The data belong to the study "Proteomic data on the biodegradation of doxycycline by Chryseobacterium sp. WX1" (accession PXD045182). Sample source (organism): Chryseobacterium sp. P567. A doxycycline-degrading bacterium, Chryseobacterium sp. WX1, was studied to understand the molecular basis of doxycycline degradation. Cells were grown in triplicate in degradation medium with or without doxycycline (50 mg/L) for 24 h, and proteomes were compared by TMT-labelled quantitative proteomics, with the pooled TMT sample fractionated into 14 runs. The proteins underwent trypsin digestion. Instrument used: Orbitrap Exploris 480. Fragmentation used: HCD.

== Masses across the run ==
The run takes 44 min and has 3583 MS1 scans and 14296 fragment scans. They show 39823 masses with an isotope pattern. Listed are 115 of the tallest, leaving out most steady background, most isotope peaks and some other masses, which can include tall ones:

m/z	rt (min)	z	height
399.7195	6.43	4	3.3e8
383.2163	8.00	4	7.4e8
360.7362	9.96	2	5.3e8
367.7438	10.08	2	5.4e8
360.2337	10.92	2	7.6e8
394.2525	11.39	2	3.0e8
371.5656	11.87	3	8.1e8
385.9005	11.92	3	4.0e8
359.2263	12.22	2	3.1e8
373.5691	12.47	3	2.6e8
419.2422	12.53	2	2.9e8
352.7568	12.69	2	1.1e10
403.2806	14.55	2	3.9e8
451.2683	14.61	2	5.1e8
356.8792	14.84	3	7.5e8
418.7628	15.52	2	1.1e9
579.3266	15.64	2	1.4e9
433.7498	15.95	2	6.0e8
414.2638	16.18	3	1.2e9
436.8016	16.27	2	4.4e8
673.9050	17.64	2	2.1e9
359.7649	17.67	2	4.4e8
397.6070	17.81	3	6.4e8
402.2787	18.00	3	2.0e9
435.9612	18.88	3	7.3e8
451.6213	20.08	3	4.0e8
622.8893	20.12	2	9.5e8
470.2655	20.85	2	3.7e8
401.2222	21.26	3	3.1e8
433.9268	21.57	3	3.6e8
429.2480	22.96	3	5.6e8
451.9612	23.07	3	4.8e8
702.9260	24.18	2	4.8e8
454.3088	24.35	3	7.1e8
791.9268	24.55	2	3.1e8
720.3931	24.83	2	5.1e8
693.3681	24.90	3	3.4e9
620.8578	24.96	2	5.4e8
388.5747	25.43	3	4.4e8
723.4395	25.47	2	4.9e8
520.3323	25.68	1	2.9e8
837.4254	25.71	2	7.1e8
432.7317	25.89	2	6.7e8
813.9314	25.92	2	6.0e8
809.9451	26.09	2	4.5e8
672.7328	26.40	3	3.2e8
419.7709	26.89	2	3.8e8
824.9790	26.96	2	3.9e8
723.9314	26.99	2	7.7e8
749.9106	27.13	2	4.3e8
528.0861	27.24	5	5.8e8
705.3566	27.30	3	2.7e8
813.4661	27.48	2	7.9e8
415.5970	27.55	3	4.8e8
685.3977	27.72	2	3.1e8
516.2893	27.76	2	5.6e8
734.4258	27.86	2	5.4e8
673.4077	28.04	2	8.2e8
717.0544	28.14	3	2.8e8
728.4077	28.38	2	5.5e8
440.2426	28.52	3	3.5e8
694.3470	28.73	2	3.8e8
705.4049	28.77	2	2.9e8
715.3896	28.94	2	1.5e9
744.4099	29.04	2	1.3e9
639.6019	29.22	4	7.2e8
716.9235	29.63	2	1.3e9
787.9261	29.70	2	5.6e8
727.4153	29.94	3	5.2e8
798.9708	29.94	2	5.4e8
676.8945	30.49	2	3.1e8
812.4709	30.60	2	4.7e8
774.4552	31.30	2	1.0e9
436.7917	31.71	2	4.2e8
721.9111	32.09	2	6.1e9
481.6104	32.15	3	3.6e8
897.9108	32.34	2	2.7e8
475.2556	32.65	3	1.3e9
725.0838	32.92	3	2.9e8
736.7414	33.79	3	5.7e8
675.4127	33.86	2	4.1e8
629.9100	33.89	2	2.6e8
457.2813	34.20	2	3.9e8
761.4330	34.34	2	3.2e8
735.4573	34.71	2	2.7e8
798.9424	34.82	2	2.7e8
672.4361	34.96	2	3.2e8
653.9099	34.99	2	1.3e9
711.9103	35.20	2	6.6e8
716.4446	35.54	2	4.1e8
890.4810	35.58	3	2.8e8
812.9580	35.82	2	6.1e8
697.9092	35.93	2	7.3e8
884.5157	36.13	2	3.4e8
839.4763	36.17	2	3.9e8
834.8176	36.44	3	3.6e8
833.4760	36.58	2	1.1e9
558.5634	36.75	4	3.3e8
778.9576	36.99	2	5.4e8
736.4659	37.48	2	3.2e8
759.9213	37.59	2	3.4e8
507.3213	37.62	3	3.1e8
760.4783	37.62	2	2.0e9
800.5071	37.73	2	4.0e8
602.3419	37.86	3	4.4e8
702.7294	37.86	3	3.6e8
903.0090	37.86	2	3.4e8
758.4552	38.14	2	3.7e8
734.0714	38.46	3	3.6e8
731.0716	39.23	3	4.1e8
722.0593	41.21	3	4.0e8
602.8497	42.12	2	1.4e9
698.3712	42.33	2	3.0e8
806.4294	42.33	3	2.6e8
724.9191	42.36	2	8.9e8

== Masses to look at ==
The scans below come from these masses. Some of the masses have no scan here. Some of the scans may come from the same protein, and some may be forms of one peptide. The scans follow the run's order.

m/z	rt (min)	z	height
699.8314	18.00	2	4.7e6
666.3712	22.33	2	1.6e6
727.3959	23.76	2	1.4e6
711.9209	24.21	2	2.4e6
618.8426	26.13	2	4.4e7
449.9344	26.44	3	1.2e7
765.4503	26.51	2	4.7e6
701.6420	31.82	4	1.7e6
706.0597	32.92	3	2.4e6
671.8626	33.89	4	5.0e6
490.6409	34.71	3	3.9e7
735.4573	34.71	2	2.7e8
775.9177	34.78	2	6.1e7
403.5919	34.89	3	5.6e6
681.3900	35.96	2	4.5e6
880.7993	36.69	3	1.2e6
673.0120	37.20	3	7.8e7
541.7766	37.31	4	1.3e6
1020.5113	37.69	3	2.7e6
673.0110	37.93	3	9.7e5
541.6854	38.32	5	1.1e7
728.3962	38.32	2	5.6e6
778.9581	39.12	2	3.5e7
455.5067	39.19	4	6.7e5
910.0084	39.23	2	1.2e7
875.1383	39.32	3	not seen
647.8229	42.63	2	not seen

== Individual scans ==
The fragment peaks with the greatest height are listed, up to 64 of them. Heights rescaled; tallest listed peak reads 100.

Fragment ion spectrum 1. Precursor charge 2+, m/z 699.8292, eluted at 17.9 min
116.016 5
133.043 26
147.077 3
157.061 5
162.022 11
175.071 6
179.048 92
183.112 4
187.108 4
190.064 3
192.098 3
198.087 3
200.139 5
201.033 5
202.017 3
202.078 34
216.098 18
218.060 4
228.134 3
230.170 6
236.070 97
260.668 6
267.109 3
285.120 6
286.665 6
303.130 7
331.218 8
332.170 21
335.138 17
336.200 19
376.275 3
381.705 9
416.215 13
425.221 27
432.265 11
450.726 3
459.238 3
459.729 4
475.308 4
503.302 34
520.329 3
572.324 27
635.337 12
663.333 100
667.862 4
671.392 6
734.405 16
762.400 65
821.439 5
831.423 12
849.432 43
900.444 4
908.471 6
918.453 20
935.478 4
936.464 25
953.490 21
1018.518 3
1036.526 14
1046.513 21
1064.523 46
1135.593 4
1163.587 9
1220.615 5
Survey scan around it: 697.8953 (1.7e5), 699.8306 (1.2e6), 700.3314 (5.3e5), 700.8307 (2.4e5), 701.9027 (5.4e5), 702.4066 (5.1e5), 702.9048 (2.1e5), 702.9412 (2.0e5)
Proposed peptides: {"[TMT6plex]-TTAC[Carbamidomethyl]VSSQVGC[Carbamidomethyl]": "99%"}
Marked peaks: imm(C(cam)) at 133.043 | int(SS-CO) at 147.077 | int(SS-H2O) at 157.061 | int(SS) at 175.071 | y1 at 179.048 | int(VS) at 187.108 | int(SQ-H2O) at 198.087 | int(QV-CO) at 200.139 | int(SQ) at 216.098 | y2-H2O at 218.060 | int(QV) at 228.134 | tag ion at 230.170 | y2 at 236.070 | int(SSQ-H2O) at 285.120 | int(SSQ) at 303.130 | b1 at 331.218 | y3 at 335.138 | b2 at 432.265 | a3 at 475.308 | b3 at 503.302 | a4 at 635.337 | b4 at 663.333 | a5 at 734.405 | b5 at 762.400 | a6 at 821.439 | b6-H2O at 831.423 | b6 at 849.432 | a7 at 908.471 | b7-H2O at 918.453 | b7 at 936.464 | a8 at 1036.526 | b8-H2O at 1046.513 | b8 at 1064.523 | a9 at 1135.593 | b9 at 1163.587 | b10 at 1220.615

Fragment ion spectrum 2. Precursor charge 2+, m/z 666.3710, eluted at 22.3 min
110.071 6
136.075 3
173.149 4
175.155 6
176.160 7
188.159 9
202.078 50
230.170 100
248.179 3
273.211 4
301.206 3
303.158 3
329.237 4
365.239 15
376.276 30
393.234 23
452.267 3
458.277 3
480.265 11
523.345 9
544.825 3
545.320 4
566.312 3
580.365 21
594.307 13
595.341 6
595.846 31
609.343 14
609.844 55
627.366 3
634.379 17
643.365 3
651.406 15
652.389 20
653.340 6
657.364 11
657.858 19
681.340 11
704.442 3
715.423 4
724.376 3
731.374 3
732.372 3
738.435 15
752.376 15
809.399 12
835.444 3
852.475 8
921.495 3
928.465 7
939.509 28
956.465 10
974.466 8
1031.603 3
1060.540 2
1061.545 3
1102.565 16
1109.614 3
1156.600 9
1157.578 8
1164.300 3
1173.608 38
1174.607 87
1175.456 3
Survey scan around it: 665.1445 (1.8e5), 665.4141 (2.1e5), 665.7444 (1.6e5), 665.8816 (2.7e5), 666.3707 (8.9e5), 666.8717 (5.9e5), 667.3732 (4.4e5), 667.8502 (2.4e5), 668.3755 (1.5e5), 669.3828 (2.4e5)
Proposed peptides: {"[TMT6plex]-YSNSAGFK[TMT6plex]": "99%"}
Marked peaks: imm(Y) at 136.075 | tag ion at 230.170 | a1 at 365.239 | y1 at 376.276 | b1 at 393.234 | a2 at 452.267 | b2 at 480.265 | y2 at 523.345 | a3 at 566.312 | y3 at 580.365 | b3 at 594.307 | y4-NH3 at 634.379 | y4 at 651.406 | precursor-H2O^2+ at 657.364 | precursor-NH3^2+ at 657.858 | b4 at 681.340 | y5 at 738.435 | b5 at 752.376 | b6 at 809.399 | y6-NH3 at 835.444 | y6 at 852.475 | y7-H2O at 921.495 | y7 at 939.509 | b7 at 956.465

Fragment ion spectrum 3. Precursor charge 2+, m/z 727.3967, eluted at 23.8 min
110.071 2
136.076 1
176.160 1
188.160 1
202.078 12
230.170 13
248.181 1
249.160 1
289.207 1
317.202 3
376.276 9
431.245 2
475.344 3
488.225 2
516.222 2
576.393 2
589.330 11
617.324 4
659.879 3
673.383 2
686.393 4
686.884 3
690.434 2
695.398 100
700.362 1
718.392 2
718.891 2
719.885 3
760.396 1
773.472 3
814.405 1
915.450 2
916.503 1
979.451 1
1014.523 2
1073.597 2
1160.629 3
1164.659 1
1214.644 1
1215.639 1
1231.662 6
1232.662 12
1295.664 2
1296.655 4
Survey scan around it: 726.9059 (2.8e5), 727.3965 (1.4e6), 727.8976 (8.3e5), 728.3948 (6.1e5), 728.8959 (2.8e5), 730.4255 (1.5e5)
Proposed peptides: {"[TMT6plex]-SGGWM[Oxidation]NTVK[TMT6plex]": "90%"}
Marked peaks: tag ion at 230.170 | a1 at 289.207 | b1 at 317.202 | y1 at 376.276 | b3 at 431.245 | y2 at 475.344 | y3 at 576.393 | a4 at 589.330 | b4 at 617.324 | y4 at 690.434 | precursor-CH4SO^2+ at 695.398 | b5-CH4SO at 700.362 | precursor-H2O^2+ at 718.392 | precursor-H2O^2+ M+1 at 718.891 | y5-CH4SO at 773.472 | b6-CH4SO at 814.405 | b7-CH4SO at 915.450 | b7 at 979.451 | b8-CH4SO at 1014.523 | y8-CH4SO at 1073.597

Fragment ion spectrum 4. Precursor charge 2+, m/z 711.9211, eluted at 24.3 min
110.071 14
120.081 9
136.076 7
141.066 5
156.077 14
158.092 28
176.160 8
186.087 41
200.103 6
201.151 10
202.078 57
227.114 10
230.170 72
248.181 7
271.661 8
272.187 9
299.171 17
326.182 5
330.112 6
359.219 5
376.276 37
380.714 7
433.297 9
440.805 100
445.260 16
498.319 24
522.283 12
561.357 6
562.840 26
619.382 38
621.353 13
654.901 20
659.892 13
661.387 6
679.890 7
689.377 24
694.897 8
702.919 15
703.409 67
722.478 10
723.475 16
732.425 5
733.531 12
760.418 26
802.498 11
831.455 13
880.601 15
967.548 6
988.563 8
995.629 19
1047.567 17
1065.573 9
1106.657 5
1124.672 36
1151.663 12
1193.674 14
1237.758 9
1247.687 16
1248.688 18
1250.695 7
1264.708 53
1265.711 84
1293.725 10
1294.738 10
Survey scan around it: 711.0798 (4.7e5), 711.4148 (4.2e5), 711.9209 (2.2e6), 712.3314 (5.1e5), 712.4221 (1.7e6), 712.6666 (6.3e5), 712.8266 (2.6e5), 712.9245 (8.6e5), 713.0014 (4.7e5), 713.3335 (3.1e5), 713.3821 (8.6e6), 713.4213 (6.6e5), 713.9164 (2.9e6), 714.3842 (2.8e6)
Proposed peptides: {"NAIEDFK[TMT6plex]K[TMT6plex]": "99%"}
Marked peaks: imm(F) at 120.081 | a2 at 158.092 | b2 at 186.087 | tag ion at 230.170 | b3 at 299.171 | y1 at 376.276 | y4^2+ at 498.319 | y5^2+ at 562.840 | y6^2+ at 619.382 | y7^2+ at 654.901 | precursor-H2O^2+ at 702.919 | precursor-NH3^2+ at 703.409 | y2 at 733.531 | y3 at 880.601 | y4 at 995.629 | b7 at 1047.567 | y5-H2O at 1106.657 | y5 at 1124.672 | y6 at 1237.758

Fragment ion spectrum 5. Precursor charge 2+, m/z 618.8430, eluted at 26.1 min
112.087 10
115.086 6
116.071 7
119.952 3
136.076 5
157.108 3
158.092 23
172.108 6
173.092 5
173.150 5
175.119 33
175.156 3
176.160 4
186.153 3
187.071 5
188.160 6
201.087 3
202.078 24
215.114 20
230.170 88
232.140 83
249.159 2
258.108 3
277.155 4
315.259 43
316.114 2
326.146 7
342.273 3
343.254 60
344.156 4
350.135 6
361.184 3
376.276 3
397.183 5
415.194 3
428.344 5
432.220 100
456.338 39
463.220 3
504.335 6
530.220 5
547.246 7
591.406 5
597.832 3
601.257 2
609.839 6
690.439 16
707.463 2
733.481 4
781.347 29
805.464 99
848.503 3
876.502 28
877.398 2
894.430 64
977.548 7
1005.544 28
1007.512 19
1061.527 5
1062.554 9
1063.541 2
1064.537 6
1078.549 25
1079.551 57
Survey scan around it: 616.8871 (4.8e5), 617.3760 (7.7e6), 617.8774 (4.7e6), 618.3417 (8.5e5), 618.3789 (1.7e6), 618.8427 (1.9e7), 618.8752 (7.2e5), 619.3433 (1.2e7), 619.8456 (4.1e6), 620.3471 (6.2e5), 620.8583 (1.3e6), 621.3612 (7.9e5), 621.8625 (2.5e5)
Proposed peptides: {"[TMT6plex]-ILYADAEGR": "99%"}
Marked peaks: imm(R-NH3) at 112.087 | imm(Y) at 136.076 | y1-H2O at 157.108 | y1-NH3 at 158.092 | int(AE-CO) at 173.092 | y1 at 175.119 | int(AD) at 187.071 | int(AE) at 201.087 | y2-NH3 at 215.114 | tag ion at 230.170 | y2 at 232.140 | int(LY-CO) at 249.159 | int(ADA) at 258.108 | int(LY) at 277.155 | a1 at 315.259 | int(DAE) at 316.114 | b1 at 343.254 | y3-NH3 at 344.156 | int(YAD) at 350.135 | y3 at 361.184 | y4-NH3 at 415.194 | a2 at 428.344 | y4 at 432.220 | b2 at 456.338 | int(LYAD) at 463.220 | y5-NH3 at 530.220 | y5 at 547.246 | a3 at 591.406 | y6-NH3 at 601.257 | precursor-H2O^2+ at 609.839 | b4 at 690.439 | y7 at 781.347 | b5 at 805.464 | a6 at 848.503 | b6 at 876.502 | y8-NH3 at 877.398 | y8 at 894.430 | a7 at 977.548 | b7 at 1005.544

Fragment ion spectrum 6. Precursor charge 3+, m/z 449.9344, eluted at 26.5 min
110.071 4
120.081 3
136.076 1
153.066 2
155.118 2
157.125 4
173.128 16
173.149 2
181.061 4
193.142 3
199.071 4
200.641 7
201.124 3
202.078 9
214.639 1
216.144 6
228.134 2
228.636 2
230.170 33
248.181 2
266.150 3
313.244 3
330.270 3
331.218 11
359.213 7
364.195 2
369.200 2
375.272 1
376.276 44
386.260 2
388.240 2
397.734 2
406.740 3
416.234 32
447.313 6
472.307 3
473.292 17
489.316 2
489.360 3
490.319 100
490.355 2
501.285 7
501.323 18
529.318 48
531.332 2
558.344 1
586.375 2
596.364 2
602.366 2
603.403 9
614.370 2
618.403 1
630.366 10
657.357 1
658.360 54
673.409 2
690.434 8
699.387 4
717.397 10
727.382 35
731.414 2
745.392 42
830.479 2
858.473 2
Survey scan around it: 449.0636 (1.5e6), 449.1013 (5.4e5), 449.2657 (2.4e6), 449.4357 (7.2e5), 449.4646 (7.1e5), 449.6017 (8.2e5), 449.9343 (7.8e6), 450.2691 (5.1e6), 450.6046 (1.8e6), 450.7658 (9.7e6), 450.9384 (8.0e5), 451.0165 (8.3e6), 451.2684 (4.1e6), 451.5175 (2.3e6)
Proposed peptides: {"[TMT6plex]-EGLESLNK[TMT6plex]": "50%", "[TMT6plex]-EGIESLNK[TMT6plex]": "50%"}
The I/L forms fit the peaks equally well.
Marked peaks (best match): int(SL-CO) at 173.128 | int(SL) at 201.124 | int(LN) at 228.134 | tag ion at 230.170 | a1 at 331.218 | b1 at 359.213 | y1 at 376.276 | a2 at 388.240 | b2 at 416.234 | y2-H2O at 472.307 | y2-NH3 at 473.292 | y2 at 490.319 | a3 at 501.323 | b3 at 529.318 | y3-NH3 at 586.375 | y3 at 603.403 | a4 at 630.366 | b4 at 658.360 | y4-NH3 at 673.409 | y4 at 690.434 | a5 at 717.397 | b5-H2O at 727.382 | b5 at 745.392 | a6 at 830.479 | b6 at 858.473

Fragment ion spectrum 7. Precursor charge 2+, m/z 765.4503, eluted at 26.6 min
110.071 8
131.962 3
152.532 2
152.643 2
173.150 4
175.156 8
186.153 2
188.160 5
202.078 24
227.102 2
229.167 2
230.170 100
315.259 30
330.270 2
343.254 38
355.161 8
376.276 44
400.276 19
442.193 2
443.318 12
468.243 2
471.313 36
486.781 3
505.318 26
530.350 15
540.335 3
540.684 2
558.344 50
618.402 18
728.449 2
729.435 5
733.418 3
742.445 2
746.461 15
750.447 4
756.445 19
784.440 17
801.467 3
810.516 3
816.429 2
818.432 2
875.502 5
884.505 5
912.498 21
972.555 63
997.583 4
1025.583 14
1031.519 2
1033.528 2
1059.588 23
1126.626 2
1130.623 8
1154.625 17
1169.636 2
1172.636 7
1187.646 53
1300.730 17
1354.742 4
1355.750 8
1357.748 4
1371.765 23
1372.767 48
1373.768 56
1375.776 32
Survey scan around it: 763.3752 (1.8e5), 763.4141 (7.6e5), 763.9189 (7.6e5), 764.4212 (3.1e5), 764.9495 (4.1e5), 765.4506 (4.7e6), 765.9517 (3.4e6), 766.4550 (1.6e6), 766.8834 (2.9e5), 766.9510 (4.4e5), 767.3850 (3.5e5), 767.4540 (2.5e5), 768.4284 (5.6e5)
Proposed peptides: {"[TMT6plex]-IGASPEQIEK[TMT6plex]": "99%"}
Marked peaks: int(PE) at 227.102 | tag ion at 230.170 | a1 at 315.259 | b1 at 343.254 | int(PEQ) at 355.161 | y1 at 376.276 | b2 at 400.276 | int(SPEQ) at 442.193 | a3 at 443.318 | int(PEQI) at 468.243 | b3 at 471.313 | y6^2+ at 486.781 | y2 at 505.318 | a4 at 530.350 | b4-H2O at 540.335 | b4 at 558.344 | y3 at 618.402 | y4-H2O at 728.449 | y4-NH3 at 729.435 | y4 at 746.461 | precursor-H2O^2+ at 756.445 | b6 at 784.440 | y5 at 875.502 | a7 at 884.505 | b7 at 912.498 | y6 at 972.555 | a8 at 997.583 | b8 at 1025.583 | y7 at 1059.588 | a9 at 1126.626 | y8 at 1130.623 | b9 at 1154.625 | y9-H2O at 1169.636 | y9 at 1187.646

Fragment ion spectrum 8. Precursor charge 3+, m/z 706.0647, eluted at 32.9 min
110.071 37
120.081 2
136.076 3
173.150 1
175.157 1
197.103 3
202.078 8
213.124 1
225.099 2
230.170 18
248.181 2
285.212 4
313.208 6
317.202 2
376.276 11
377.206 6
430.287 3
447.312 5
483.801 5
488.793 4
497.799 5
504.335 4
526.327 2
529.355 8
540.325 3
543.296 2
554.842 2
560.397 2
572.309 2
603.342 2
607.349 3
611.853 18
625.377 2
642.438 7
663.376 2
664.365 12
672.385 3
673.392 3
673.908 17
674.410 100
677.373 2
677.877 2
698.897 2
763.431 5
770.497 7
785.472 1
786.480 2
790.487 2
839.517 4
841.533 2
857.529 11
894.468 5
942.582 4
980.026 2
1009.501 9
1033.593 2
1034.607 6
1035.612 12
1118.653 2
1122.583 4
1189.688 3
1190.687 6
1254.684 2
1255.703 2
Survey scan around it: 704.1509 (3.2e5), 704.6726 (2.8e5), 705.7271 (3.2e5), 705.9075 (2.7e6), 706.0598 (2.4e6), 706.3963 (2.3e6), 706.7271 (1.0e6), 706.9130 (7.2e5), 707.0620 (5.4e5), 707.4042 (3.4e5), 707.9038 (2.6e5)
Proposed peptides: {"[TMT6plex]-SIVLQSHLDMVC[Carbamidomethyl]QK[TMT6plex]": "90%"}
Marked peaks: imm(H) at 110.071 | tag ion at 230.170 | b1 at 317.202 | y1 at 376.276 | b2 at 430.287 | b7-H2O^2+ at 488.793 | b7^2+ at 497.799 | y2 at 504.335 | b3 at 529.355 | b9-NH3^2+ at 603.342 | b9^2+ at 611.853 | b4 at 642.438 | y3 at 664.365 | b10^2+ at 677.373 | b10^2+ M+1 at 677.877 | y4 at 763.431 | b5 at 770.497 | b6-H2O at 839.517 | b6 at 857.529 | y5 at 894.468 | y6 at 1009.501 | y7 at 1122.583

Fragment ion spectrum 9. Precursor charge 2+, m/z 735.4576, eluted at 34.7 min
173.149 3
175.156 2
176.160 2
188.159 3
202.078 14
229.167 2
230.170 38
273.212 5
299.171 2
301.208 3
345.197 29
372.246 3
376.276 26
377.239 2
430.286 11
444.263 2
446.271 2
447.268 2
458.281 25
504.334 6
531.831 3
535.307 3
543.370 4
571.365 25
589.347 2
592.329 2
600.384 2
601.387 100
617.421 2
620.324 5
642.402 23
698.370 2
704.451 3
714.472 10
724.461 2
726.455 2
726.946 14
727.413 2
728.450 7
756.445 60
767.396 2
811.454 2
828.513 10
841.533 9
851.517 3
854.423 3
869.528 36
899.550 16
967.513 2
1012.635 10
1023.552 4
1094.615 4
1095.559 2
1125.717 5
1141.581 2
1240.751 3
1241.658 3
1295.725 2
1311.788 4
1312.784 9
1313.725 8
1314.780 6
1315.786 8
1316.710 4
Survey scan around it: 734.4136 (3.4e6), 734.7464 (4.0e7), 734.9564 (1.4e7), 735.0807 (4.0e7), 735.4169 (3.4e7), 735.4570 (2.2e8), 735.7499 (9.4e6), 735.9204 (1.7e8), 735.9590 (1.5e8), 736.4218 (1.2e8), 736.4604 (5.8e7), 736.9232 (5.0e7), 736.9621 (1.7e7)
Proposed peptides: {"[TMT6plex]-DILANIPQK[TMT6plex]": "99%"}
Marked peaks: tag ion at 230.170 | int(LAN) at 299.171 | b1 at 345.197 | y1 at 376.276 | a2 at 430.286 | b2 at 458.281 | y2 at 504.334 | a3 at 543.370 | b3 at 571.365 | y3 at 601.387 | b4 at 642.402 | y4 at 714.472 | precursor-H2O^2+ at 726.455 | precursor-NH3^2+ at 726.946 | a5 at 728.450 | b5 at 756.445 | y5 at 828.513 | a6 at 841.533 | b6-H2O at 851.517 | b6 at 869.528 | y6 at 899.550 | y7 at 1012.635 | y8 at 1125.717

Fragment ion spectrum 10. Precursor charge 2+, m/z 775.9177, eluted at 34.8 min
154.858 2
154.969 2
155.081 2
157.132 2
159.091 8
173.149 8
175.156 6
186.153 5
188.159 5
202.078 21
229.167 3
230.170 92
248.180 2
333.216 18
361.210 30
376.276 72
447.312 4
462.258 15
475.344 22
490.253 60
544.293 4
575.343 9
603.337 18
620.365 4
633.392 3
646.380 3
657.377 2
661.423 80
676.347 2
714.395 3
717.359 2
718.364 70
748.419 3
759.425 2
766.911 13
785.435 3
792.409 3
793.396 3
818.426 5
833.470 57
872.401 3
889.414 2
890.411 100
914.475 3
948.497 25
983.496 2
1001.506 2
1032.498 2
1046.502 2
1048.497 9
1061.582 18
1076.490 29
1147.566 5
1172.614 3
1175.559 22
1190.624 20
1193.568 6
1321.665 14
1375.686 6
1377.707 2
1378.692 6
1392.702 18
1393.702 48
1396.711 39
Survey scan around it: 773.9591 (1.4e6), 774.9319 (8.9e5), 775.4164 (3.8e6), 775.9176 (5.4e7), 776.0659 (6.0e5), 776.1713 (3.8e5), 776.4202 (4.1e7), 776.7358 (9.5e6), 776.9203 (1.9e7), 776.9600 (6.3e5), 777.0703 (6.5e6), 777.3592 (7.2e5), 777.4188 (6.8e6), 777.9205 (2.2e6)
Proposed peptides: {"[TMT6plex]-MEIDGDWVK[TMT6plex]": "99%"}
Marked peaks: imm(W) at 159.091 | tag ion at 230.170 | a1 at 333.216 | b1 at 361.210 | y1 at 376.276 | a2 at 462.258 | y2 at 475.344 | b2 at 490.253 | a3 at 575.343 | b3 at 603.337 | y3 at 661.423 | b4 at 718.364 | y4-NH3 at 759.425 | precursor-H2O^2+ at 766.911 | y5 at 833.470 | b6-H2O at 872.401 | b6 at 890.411 | y6 at 948.497 | a7 at 1048.497 | y7 at 1061.582 | b7 at 1076.490 | a8 at 1147.566 | y8-H2O at 1172.614 | b8 at 1175.559 | y8 at 1190.624

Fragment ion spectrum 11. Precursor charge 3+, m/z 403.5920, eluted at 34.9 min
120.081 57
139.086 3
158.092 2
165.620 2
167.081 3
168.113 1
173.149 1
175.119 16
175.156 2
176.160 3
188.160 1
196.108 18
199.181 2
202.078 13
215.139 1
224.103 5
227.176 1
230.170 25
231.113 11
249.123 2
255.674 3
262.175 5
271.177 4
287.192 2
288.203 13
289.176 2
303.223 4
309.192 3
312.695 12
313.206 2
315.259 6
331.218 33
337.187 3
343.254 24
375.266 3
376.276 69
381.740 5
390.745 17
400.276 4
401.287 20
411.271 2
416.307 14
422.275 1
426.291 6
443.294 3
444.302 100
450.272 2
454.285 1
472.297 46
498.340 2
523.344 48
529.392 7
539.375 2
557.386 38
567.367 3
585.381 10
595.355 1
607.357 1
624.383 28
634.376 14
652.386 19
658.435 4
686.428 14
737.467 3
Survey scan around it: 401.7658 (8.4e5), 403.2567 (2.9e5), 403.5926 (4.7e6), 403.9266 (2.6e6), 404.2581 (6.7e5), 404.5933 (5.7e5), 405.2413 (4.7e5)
Proposed peptides: {"[TMT6plex]-LELGS[Dehydrated]PIIR": "90%"}
Marked peaks: int(S[Dehydrated]P-CO) at 139.086 | y1-NH3 at 158.092 | int(S[Dehydrated]P) at 167.081 | y1 at 175.119 | int(II-CO) at 199.181 | int(GS[Dehydrated]P) at 224.103 | int(II) at 227.176 | tag ion at 230.170 | y2-NH3 at 271.177 | y2 at 288.203 | y6^2+ at 312.695 | a1 at 315.259 | int(LGS[Dehydrated]P) at 337.187 | b1 at 343.254 | y3 at 401.287 | a2 at 444.302 | b2-H2O at 454.285 | b2 at 472.297 | y4 at 498.340 | a3 at 557.386 | y5 at 567.367 | b3 at 585.381 | y6-NH3 at 607.357 | y6 at 624.383 | y7 at 737.467

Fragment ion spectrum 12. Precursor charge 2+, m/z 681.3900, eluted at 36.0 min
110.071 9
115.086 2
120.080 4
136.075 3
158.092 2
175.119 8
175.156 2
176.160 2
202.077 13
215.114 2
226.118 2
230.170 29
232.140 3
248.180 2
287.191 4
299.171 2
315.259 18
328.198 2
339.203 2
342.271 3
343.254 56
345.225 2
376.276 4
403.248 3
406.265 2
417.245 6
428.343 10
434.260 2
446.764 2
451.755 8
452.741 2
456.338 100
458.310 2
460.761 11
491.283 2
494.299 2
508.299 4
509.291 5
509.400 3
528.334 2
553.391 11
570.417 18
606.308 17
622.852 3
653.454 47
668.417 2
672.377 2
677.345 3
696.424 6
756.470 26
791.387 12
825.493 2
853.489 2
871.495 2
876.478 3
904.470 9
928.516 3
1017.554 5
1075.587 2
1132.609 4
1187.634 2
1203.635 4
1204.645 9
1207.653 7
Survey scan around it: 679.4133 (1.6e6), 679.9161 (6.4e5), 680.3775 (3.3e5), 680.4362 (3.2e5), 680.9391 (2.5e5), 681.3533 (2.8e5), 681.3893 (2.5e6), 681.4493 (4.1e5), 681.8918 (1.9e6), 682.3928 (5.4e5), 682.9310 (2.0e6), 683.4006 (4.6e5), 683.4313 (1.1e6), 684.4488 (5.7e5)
Proposed peptides: {"[TMT6plex]-GFGN[Deamidated]ANIILGR": "99%"}
Marked peaks: imm(F) at 120.080 | y1-NH3 at 158.092 | y1 at 175.119 | y2-NH3 at 215.114 | tag ion at 230.170 | y2 at 232.140 | b1 at 287.191 | int(ANI) at 299.171 | y3-NH3 at 328.198 | y3 at 345.225 | a2 at 406.265 | b2 at 434.260 | y4 at 458.310 | b3 at 491.283 | b4 at 606.308 | b5 at 677.345 | y7 at 756.470 | b6 at 791.387 | y8 at 871.495 | a7 at 876.478 | b7 at 904.470 | y9 at 928.516 | b8 at 1017.554 | y10 at 1075.587

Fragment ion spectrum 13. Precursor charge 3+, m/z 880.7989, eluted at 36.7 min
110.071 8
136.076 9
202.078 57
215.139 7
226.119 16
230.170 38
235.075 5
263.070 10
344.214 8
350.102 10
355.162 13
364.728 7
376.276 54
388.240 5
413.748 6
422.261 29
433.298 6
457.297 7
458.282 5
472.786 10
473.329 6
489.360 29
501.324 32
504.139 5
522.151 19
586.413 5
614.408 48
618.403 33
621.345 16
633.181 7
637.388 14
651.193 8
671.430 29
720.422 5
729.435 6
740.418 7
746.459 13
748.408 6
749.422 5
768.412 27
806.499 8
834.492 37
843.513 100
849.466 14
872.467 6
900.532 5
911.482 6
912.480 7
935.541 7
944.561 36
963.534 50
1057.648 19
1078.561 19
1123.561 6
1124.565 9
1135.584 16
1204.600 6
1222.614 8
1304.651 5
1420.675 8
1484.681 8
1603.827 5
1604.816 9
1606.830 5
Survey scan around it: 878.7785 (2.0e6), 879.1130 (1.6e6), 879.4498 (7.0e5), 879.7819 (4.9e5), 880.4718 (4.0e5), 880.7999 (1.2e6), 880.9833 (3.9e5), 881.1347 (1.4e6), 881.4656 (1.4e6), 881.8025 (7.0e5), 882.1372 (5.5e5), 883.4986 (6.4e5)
Proposed peptides: {"[TMT6plex]-TGLIGYEN[Deamidated]GSM[Oxidation]DVITPQEIK[TMT6plex]": "99%"}
Marked peaks: imm(Y) at 136.076 | int(IT) at 215.139 | int(PQ) at 226.119 | tag ion at 230.170 | int(SM[Oxidation]) at 235.075 | int(M[Oxidation]D) at 263.070 | int(SM[Oxidation]D) at 350.102 | int(PQE) at 355.162 | y4-H2O^2+ at 364.728 | y1 at 376.276 | b2 at 388.240 | y5-NH3^2+ at 413.748 | y5^2+ at 422.261 | y6^2+ at 472.786 | a3 at 473.329 | y2 at 489.360 | b3 at 501.324 | a4 at 586.413 | b4 at 614.408 | y3 at 618.403 | b5 at 671.430 | y4-NH3 at 729.435 | y4 at 746.459 | a6 at 806.499 | b6 at 834.492 | y5 at 843.513 | a7 at 935.541 | y6 at 944.561 | b7 at 963.534 | y7 at 1057.648 | b8 at 1078.561 | b9 at 1135.584 | b10-H2O at 1204.600 | b10 at 1222.614 | b12-CH4SO at 1420.675 | b12 at 1484.681

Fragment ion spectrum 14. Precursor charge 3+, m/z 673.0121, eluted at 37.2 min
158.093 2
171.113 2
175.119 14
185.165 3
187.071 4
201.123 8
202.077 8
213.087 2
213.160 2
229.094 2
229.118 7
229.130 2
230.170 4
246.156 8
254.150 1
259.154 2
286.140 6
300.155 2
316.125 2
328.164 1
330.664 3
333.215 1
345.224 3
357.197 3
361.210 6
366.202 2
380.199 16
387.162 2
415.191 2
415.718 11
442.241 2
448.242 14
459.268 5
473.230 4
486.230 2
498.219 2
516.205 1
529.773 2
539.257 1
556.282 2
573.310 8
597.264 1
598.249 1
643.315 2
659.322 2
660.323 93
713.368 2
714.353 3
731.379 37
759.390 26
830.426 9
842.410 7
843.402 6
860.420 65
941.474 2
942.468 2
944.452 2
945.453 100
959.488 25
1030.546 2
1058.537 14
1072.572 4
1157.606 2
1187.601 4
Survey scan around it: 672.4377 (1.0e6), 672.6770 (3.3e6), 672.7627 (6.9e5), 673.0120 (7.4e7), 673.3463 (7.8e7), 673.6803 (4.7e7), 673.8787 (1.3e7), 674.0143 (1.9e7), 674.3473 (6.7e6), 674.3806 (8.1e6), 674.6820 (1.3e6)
Proposed peptides: {"[TMT6plex]-MSPDVADLVEASNNVAR": "99%"}
Marked peaks: y1-NH3 at 158.093 | int(VA) at 171.113 | y1 at 175.119 | int(LV-CO) at 185.165 | int(AD) at 187.071 | int(DL-CO) at 201.123 | int(PD) at 213.087 | int(LV) at 213.160 | int(NN) at 229.094 | int(DL) at 229.118 | y2-NH3 at 229.130 | tag ion at 230.170 | y2 at 246.156 | int(DVA) at 286.140 | int(ADL) at 300.155 | int(SNN) at 316.125 | int(NNV) at 328.164 | a1 at 333.215 | y3 at 345.224 | b1 at 361.210 | int(ASNN) at 387.162 | int(SNNV) at 415.191 | y4-NH3 at 442.241 | b2 at 448.242 | y4 at 459.268 | int(PDVAD) at 498.219 | y5-NH3 at 556.282 | y5 at 573.310 | y6-NH3 at 643.315 | b4 at 660.323 | y7-H2O at 713.368 | y7-NH3 at 714.353 | y7 at 731.379 | b5 at 759.390 | b6 at 830.426 | y8-H2O at 842.410 | y8-NH3 at 843.402 | y8 at 860.420 | y9-H2O at 941.474 | y9-NH3 at 942.468 | b7 at 945.453 | y9 at 959.488 | a8 at 1030.546 | b8 at 1058.537 | y10 at 1072.572 | b9 at 1157.606 | y11 at 1187.601

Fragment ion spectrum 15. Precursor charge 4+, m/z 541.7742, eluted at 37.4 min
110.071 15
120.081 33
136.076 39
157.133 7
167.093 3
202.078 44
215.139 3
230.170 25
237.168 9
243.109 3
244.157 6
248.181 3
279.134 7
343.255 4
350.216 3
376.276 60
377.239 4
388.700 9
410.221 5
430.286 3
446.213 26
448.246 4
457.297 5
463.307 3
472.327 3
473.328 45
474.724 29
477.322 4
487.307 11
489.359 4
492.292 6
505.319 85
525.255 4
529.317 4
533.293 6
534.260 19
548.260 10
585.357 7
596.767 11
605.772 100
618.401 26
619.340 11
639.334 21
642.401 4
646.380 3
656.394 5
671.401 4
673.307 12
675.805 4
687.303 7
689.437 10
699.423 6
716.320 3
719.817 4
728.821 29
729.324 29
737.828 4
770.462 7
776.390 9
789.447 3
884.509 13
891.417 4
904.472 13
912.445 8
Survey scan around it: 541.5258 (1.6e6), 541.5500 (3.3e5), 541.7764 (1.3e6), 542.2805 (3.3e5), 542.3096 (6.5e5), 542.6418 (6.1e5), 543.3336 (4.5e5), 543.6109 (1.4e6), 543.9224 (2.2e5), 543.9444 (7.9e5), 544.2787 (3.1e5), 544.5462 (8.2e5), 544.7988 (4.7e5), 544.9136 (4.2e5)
Proposed peptides: {"[TMT6plex]-FFDHDGFDYTAIEK[TMT6plex] isolated at M+1": "99%"}
Marked peaks: imm(H) at 110.071 | imm(F) at 120.081 | imm(Y) at 136.076 | tag ion at 230.170 | y2-H2O^2+ at 244.157 | y1 at 376.276 | b1 at 377.239 | b4^2+ at 388.700 | b5^2+ at 446.213 | b6^2+ at 474.724 | y2-H2O at 487.307 | y2 at 505.319 | b7^2+ at 548.260 | b8-H2O^2+ at 596.767 | b8^2+ at 605.772 | y3 at 618.401 | b3 at 639.334 | b9^2+ at 687.303 | y4 at 689.437 | b10-H2O^2+ at 728.821 | b10-H2O^2+ M+1 at 729.324 | b10^2+ at 737.828 | b4 at 776.390 | b5 at 891.417

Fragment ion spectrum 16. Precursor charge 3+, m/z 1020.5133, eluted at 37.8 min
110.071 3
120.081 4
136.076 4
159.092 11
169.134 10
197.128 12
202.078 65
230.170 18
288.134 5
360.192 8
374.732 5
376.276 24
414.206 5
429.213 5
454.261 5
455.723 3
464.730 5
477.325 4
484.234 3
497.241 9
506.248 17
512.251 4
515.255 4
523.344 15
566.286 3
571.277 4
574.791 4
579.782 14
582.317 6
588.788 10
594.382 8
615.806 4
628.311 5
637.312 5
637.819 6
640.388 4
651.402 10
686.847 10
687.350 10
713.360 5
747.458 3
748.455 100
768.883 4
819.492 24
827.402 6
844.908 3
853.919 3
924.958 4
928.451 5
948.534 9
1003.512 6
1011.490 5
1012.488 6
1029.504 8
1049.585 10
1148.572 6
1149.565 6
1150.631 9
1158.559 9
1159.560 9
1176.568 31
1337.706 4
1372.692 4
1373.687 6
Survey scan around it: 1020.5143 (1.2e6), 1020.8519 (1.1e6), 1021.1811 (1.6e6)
Proposed peptides: {"[TMT6plex]-SHQMNTTFPVFSTW[Oxidation]TTEAPGAFK[TMT6plex]": "99%"}
Marked peaks: imm(H) at 110.071 | imm(F) at 120.081 | imm(W) at 159.092 | int(PV-CO) at 169.134 | int(PV) at 197.128 | tag ion at 230.170 | y5^2+ at 374.732 | y1 at 376.276 | b5^2+ at 414.206 | b2 at 454.261 | b6-H2O^2+ at 455.723 | b6^2+ at 464.730 | b7-H2O^2+ at 506.248 | b7^2+ at 515.255 | y2 at 523.344 | b8-H2O^2+ at 579.782 | b3 at 582.317 | b8^2+ at 588.788 | y3 at 594.382 | b9-H2O^2+ at 628.311 | b9^2+ at 637.312 | b9^2+ M+1 at 637.819 | y4 at 651.402 | b10^2+ at 686.847 | b10^2+ M+1 at 687.350 | b4 at 713.360 | y5 at 748.455 | y6 at 819.492 | b5 at 827.402 | b6 at 928.451 | y7 at 948.534 | b7-H2O at 1011.490 | b7-H2O M+1 at 1012.488 | b7 at 1029.504 | y8 at 1049.585 | a8 at 1148.572 | a8 M+1 at 1149.565 | y9 at 1150.631 | b8-H2O at 1158.559 | b8-H2O M+1 at 1159.560 | b8 at 1176.568 | b10 at 1372.692 | b10 M+1 at 1373.687

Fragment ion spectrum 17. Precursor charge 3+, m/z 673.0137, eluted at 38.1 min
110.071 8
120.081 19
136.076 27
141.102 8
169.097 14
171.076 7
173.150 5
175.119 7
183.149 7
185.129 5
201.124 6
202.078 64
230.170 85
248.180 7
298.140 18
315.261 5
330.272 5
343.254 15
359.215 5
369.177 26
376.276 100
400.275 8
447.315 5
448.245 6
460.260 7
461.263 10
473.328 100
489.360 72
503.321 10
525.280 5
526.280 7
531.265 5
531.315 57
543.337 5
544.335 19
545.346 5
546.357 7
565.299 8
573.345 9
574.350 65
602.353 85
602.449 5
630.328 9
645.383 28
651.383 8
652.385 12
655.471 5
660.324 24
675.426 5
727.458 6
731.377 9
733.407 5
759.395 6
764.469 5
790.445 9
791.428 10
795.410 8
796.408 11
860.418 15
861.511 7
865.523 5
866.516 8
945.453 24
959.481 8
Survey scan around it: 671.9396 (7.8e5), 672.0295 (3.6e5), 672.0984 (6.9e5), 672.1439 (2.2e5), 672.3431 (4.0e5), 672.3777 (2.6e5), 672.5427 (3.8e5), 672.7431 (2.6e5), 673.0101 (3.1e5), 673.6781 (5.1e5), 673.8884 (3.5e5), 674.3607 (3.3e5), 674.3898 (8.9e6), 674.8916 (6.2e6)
Same precursor as scan 14. Shared peaks include scan 14's b2, b4, b5, b7, y1, y7, y8 and y9.
Proposed peptides: {"[TMT6plex]-MSPDVADLVEASNNVAR": "80%"}
Marked peaks: y1 at 175.119 | tag ion at 230.170 | b2 at 448.245 | b4 at 660.324 | y7 at 731.377 | b5 at 759.395 | y8 at 860.418 | b7 at 945.453 | y9 at 959.481

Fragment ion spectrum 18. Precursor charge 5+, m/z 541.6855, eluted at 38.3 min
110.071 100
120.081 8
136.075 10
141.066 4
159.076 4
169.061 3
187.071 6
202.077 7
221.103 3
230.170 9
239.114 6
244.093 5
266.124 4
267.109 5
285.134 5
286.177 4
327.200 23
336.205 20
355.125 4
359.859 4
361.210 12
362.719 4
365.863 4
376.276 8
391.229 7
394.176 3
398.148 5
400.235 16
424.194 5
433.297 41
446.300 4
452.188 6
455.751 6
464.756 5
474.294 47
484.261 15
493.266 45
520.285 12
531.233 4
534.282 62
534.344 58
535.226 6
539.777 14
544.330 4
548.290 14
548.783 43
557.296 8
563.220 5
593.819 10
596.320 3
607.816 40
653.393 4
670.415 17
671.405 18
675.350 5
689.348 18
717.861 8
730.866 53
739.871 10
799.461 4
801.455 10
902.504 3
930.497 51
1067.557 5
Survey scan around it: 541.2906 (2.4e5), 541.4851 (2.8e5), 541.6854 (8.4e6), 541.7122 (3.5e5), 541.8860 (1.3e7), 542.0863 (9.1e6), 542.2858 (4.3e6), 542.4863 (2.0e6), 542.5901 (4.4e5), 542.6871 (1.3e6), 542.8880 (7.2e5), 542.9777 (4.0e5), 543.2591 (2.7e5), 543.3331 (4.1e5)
Proposed peptides: {"[TMT6plex]-MLPVMEHFYTLQGEGAHTGK[TMT6plex]": "99%"}
Marked peaks: imm(H) at 110.071 | imm(F) at 120.081 | imm(Y) at 136.075 | int(TG-H2O) at 141.066 | int(TG) at 159.076 | int(GE-H2O) at 169.061 | int(GE) at 187.071 | int(HT-H2O) at 221.103 | tag ion at 230.170 | int(HT) at 239.114 | int(GEG) at 244.093 | int(GAH) at 266.124 | int(EH) at 267.109 | int(HF) at 285.134 | y4-H2O^2+ at 327.200 | y4^2+ at 336.205 | b1 at 361.210 | y5-H2O^2+ at 362.719 | y1 at 376.276 | y6-H2O^2+ at 391.229 | int(MEH) at 398.148 | y6^2+ at 400.235 | y2 at 433.297 | a2 at 446.300 | y7-H2O^2+ at 455.751 | y7^2+ at 464.756 | b2 at 474.294 | y8-H2O^2+ at 484.261 | y8^2+ at 493.266 | b7^2+ at 534.282 | y3 at 534.344 | y9-H2O^2+ at 548.290 | y9-NH3^2+ at 548.783 | y9^2+ at 557.296 | b8^2+ at 607.816 | y4-H2O at 653.393 | b4 at 670.415 | y4 at 671.405 | b9^2+ at 689.348 | b10-H2O^2+ at 730.866 | b10^2+ at 739.871 | y6 at 799.461 | b5 at 801.455 | a6 at 902.504 | b6 at 930.497 | b7 at 1067.557

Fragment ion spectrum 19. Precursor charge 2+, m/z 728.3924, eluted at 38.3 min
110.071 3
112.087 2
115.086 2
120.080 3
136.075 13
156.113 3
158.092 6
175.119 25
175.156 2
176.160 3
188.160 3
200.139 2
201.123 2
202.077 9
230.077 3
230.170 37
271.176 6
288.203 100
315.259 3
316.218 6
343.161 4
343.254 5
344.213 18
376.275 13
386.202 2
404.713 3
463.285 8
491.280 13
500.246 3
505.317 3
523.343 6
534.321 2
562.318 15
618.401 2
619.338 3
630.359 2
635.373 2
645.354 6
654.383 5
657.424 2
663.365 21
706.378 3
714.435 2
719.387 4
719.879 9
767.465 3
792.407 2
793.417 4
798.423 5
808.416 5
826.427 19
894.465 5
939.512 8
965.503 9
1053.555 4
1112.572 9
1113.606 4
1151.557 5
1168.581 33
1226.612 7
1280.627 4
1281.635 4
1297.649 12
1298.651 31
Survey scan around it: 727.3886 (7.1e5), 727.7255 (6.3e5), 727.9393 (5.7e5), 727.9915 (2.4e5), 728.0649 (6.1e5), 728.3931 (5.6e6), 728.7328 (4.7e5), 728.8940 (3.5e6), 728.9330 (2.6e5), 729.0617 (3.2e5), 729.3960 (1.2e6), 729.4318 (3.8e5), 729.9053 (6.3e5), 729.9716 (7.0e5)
Proposed peptides: {"[TMT6plex]-NFATYLNDLR": "99%"}
Marked peaks: imm(R-NH3) at 112.087 | imm(F) at 120.080 | imm(Y) at 136.075 | y1-NH3 at 158.092 | y1 at 175.119 | int(ND) at 230.077 | tag ion at 230.170 | y2-NH3 at 271.176 | y2 at 288.203 | a1 at 316.218 | int(LND) at 343.161 | b1 at 344.213 | y3-NH3 at 386.202 | a2 at 463.285 | b2 at 491.280 | y4-NH3 at 500.246 | a3 at 534.321 | b3 at 562.318 | y5 at 630.359 | a4 at 635.373 | b4-H2O at 645.354 | b4 at 663.365 | precursor-H2O^2+ at 719.387 | precursor-NH3^2+ at 719.879 | y6 at 793.417 | b5-H2O at 808.416 | b5 at 826.427 | y7 at 894.465 | b6 at 939.512 | y8 at 965.503 | b7 at 1053.555 | y9 at 1112.572 | b8-NH3 at 1151.557 | b8 at 1168.581

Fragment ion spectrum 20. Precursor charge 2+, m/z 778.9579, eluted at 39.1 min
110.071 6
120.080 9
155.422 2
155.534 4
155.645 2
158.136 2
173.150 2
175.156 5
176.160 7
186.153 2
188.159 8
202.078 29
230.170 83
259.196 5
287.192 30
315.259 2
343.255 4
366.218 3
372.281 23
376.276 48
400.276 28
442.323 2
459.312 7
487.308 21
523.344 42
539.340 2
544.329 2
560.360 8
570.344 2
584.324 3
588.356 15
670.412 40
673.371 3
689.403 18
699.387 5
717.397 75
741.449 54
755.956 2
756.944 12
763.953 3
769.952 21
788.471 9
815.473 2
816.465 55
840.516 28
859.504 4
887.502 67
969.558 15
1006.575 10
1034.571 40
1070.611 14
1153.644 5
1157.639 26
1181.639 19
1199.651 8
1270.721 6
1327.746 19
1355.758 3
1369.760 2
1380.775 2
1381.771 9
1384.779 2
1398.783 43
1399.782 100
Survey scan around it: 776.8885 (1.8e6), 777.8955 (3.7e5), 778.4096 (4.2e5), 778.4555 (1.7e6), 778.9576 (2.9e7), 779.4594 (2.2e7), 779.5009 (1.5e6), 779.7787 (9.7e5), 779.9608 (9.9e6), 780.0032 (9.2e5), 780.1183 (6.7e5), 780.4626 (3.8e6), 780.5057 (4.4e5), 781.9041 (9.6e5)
Proposed peptides: {"[TMT6plex]-GLSTEVAFFK[TMT6plex]": "99%"}
Marked peaks: imm(F) at 120.080 | tag ion at 230.170 | a1 at 259.196 | b1 at 287.192 | a2 at 372.281 | y1 at 376.276 | b2 at 400.276 | a3 at 459.312 | b3 at 487.308 | y2 at 523.344 | a4 at 560.360 | b4-H2O at 570.344 | b4 at 588.356 | y3 at 670.412 | a5 at 689.403 | b5-H2O at 699.387 | b5 at 717.397 | y4 at 741.449 | precursor-H2O^2+ at 769.952 | a6 at 788.471 | b6 at 816.465 | y5 at 840.516 | a7 at 859.504 | b7 at 887.502 | y6 at 969.558 | a8 at 1006.575 | b8 at 1034.571 | y7 at 1070.611 | a9 at 1153.644 | y8 at 1157.639 | b9 at 1181.639 | y9 at 1270.721

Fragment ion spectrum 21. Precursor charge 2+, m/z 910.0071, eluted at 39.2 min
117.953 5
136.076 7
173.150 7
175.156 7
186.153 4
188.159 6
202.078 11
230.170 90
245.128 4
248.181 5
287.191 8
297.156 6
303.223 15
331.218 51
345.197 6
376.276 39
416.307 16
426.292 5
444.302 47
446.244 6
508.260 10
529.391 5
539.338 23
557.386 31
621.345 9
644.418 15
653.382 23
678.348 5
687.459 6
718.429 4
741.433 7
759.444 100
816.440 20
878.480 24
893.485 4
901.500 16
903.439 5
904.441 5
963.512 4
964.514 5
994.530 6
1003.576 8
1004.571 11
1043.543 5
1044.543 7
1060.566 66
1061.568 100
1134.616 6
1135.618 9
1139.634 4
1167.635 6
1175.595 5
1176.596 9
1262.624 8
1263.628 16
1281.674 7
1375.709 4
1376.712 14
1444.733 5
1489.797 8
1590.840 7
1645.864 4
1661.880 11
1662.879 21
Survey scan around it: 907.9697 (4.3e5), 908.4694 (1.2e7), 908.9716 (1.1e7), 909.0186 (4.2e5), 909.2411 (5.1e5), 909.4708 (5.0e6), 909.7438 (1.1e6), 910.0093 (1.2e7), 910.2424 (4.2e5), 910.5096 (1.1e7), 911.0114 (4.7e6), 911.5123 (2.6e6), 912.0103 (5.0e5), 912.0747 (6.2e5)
Proposed peptides: {"[TMT6plex]-TILSDPFYNYK[TMT6plex]": "99%"}
Marked peaks: imm(Y) at 136.076 | tag ion at 230.170 | int(PF) at 245.128 | a1 at 303.223 | b1 at 331.218 | y1 at 376.276 | a2 at 416.307 | b2-H2O at 426.292 | b2 at 444.302 | a3 at 529.391 | y2 at 539.338 | b3 at 557.386 | b4 at 644.418 | y3 at 653.382 | b5-H2O at 741.433 | b5 at 759.444 | y4 at 816.440 | precursor-NH3^2+ at 901.500 | y5 at 963.512 | y6-NH3 at 1043.543 | y6 at 1060.566 | y7 at 1175.595 | y8 at 1262.624 | y9 at 1375.709

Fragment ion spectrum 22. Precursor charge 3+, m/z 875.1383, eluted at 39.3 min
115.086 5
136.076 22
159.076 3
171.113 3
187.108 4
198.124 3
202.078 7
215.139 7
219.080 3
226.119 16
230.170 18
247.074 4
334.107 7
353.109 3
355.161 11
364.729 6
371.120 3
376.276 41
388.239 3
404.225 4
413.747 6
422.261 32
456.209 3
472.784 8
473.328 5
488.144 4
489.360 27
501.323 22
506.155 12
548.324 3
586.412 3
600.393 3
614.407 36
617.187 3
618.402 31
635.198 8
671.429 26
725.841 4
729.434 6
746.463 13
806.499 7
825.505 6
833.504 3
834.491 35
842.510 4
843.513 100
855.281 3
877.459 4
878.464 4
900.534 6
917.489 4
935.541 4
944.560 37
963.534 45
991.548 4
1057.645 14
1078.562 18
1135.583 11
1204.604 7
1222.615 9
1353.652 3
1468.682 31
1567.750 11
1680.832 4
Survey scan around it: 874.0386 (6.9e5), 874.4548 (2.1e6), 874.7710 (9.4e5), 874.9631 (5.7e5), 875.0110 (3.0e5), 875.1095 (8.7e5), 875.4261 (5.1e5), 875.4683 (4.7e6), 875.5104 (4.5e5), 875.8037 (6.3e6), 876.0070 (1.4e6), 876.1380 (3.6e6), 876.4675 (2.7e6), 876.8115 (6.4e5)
Compared with scan 13, the neutral mass is about 16.98 Da lighter. The peaks in common include that scan's y2, y3, y4, y5, y5^2+, y6, y6^2+ and y7.
Proposed peptides: {"[TMT6plex]-TGLIGYENGSMDVITPQEIK[TMT6plex]": "99%"}
Marked peaks: imm(Y) at 136.076 | int(GL) at 171.113 | int(PQ-CO) at 198.124 | int(IT) at 215.139 | int(SM) at 219.080 | int(PQ) at 226.119 | tag ion at 230.170 | int(MD) at 247.074 | int(SMD) at 334.107 | int(PQE) at 355.161 | y4-H2O^2+ at 364.729 | y1 at 376.276 | b2 at 388.239 | y5-NH3^2+ at 413.747 | y5^2+ at 422.261 | int(TPQE) at 456.209 | y6^2+ at 472.784 | a3 at 473.328 | y2 at 489.360 | b3 at 501.323 | a4 at 586.412 | y3-H2O at 600.393 | b4 at 614.407 | y3 at 618.402 | b5 at 671.429 | y4-NH3 at 729.434 | y4 at 746.463 | a6 at 806.499 | y5-H2O at 825.505 | b6 at 834.491 | y5 at 843.513 | a7 at 935.541 | y6 at 944.560 | b7 at 963.534 | y7 at 1057.645 | b10-NH3 at 1204.604

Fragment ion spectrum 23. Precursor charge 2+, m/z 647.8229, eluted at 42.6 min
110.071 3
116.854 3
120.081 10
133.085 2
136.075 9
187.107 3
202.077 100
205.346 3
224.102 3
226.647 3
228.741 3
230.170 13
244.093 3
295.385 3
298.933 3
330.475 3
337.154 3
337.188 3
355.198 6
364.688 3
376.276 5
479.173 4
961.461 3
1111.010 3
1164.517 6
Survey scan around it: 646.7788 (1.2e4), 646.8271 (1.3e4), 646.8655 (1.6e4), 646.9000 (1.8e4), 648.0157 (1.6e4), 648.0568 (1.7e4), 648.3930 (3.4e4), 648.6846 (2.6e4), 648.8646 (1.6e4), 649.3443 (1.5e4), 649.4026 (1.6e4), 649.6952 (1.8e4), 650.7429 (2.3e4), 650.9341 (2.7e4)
Proposed peptides: not identified

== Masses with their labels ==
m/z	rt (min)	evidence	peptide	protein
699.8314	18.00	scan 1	[TMT6plex]-TTAC[Carbamidomethyl]VSSQVGC[Carbamidomethyl]	rlmN
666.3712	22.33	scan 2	[TMT6plex]-YSNSAGFK[TMT6plex]	Thioredoxin family protein (A0A411DHY6)
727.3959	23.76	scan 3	[TMT6plex]-SGGWM[Oxidation]NTVK[TMT6plex]	Thioredoxin family protein (A0A411DHY6)
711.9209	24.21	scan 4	NAIEDFK[TMT6plex]K[TMT6plex]	sppA
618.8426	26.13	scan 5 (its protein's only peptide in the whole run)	[TMT6plex]-ILYADAEGR	hutU (rests on one peptide)
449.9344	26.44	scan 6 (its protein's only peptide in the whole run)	[TMT6plex]-EGLESLNK[TMT6plex] (I or L uncertain)	Iron-regulated protein (A0A411DLT8) (rests on one peptide)
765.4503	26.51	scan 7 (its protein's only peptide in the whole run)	[TMT6plex]-IGASPEQIEK[TMT6plex]	accC (rests on one peptide)
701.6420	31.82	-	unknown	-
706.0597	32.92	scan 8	[TMT6plex]-SIVLQSHLDMVC[Carbamidomethyl]QK[TMT6plex]	Cytosol non-specific dipeptidase (A0A411DQ37)
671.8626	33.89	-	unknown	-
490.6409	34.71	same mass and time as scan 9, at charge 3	[TMT6plex]-DILANIPQK[TMT6plex]	Cytosol non-specific dipeptidase (A0A411DQ37)
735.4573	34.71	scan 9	[TMT6plex]-DILANIPQK[TMT6plex]	Cytosol non-specific dipeptidase (A0A411DQ37)
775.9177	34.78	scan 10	[TMT6plex]-MEIDGDWVK[TMT6plex]	Cytosol non-specific dipeptidase (A0A411DQ37)
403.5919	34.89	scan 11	[TMT6plex]-LELGS[Dehydrated]PIIR	Acyltransferase domain-containing protein (A0A411DKL9)
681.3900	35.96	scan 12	[TMT6plex]-GFGN[Deamidated]ANIILGR	Cytosol non-specific dipeptidase (A0A411DQ37)
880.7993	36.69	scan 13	[TMT6plex]-TGLIGYEN[Deamidated]GSM[Oxidation]DVITPQEIK[TMT6plex]	T9SS type A sorting domain-containing protein (A0A411DPX4)
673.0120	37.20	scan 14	[TMT6plex]-MSPDVADLVEASNNVAR	Cytosol non-specific dipeptidase (A0A411DQ37)
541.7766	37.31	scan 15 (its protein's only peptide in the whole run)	[TMT6plex]-FFDHDGFDYTAIEK[TMT6plex] isolated at M+1	mtgA (rests on one peptide)
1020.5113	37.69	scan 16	[TMT6plex]-SHQMNTTFPVFSTW[Oxidation]TTEAPGAFK[TMT6plex]	T9SS type A sorting domain-containing protein (A0A411DPX4)
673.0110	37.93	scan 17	[TMT6plex]-MSPDVADLVEASNNVAR (uncertain)	Cytosol non-specific dipeptidase (A0A411DQ37), if the peptide is right
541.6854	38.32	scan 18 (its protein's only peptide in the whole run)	[TMT6plex]-MLPVMEHFYTLQGEGAHTGK[TMT6plex]	queE (rests on one peptide)
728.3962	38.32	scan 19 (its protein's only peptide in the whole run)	[TMT6plex]-NFATYLNDLR	AraC family transcriptional regulator (A0AAD1DVH6) (rests on one peptide)
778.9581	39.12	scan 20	[TMT6plex]-GLSTEVAFFK[TMT6plex]	a variant or close relative of sppA
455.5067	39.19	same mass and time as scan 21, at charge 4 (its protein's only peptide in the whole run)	[TMT6plex]-TILSDPFYNYK[TMT6plex]	Metal-dependent hydrolase (A0A411DN14) (rests on one peptide)
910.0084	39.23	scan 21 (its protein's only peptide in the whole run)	[TMT6plex]-TILSDPFYNYK[TMT6plex]	Metal-dependent hydrolase (A0A411DN14) (rests on one peptide)
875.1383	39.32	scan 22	[TMT6plex]-TGLIGYENGSMDVITPQEIK[TMT6plex]	T9SS type A sorting domain-containing protein (A0A411DPX4)
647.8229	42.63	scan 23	unknown	-

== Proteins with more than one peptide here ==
- Scans 2 and 3: 2 peptides of Thioredoxin family protein (EU348_01840, A0A411DHY6, Chryseobacterium indologenes). These scans cover residues 103-110 and 419-427 of its 689 residues.
- Scans 4 and 20: 2 peptides of Signal peptide peptidase SppA (sppA, A0A411DK62, Chryseobacterium indologenes) or of its close relatives.
- Scans 8, 9, 10, 12 and 14: 5 peptides of Cytosol non-specific dipeptidase (EU348_15410, A0A411DQ37, Chryseobacterium indologenes). These scans cover residues 69-82, 97-105, 220-230, 329-345 and 472-480 of its 480 residues. Scan 17 may belong here too.
- Scans 13, 16 and 22: 2 peptides of T9SS type A sorting domain-containing protein (EU348_14810, A0A411DPX4, Chryseobacterium indologenes). These scans cover residues 90-109 and 189-211 of its 750 residues.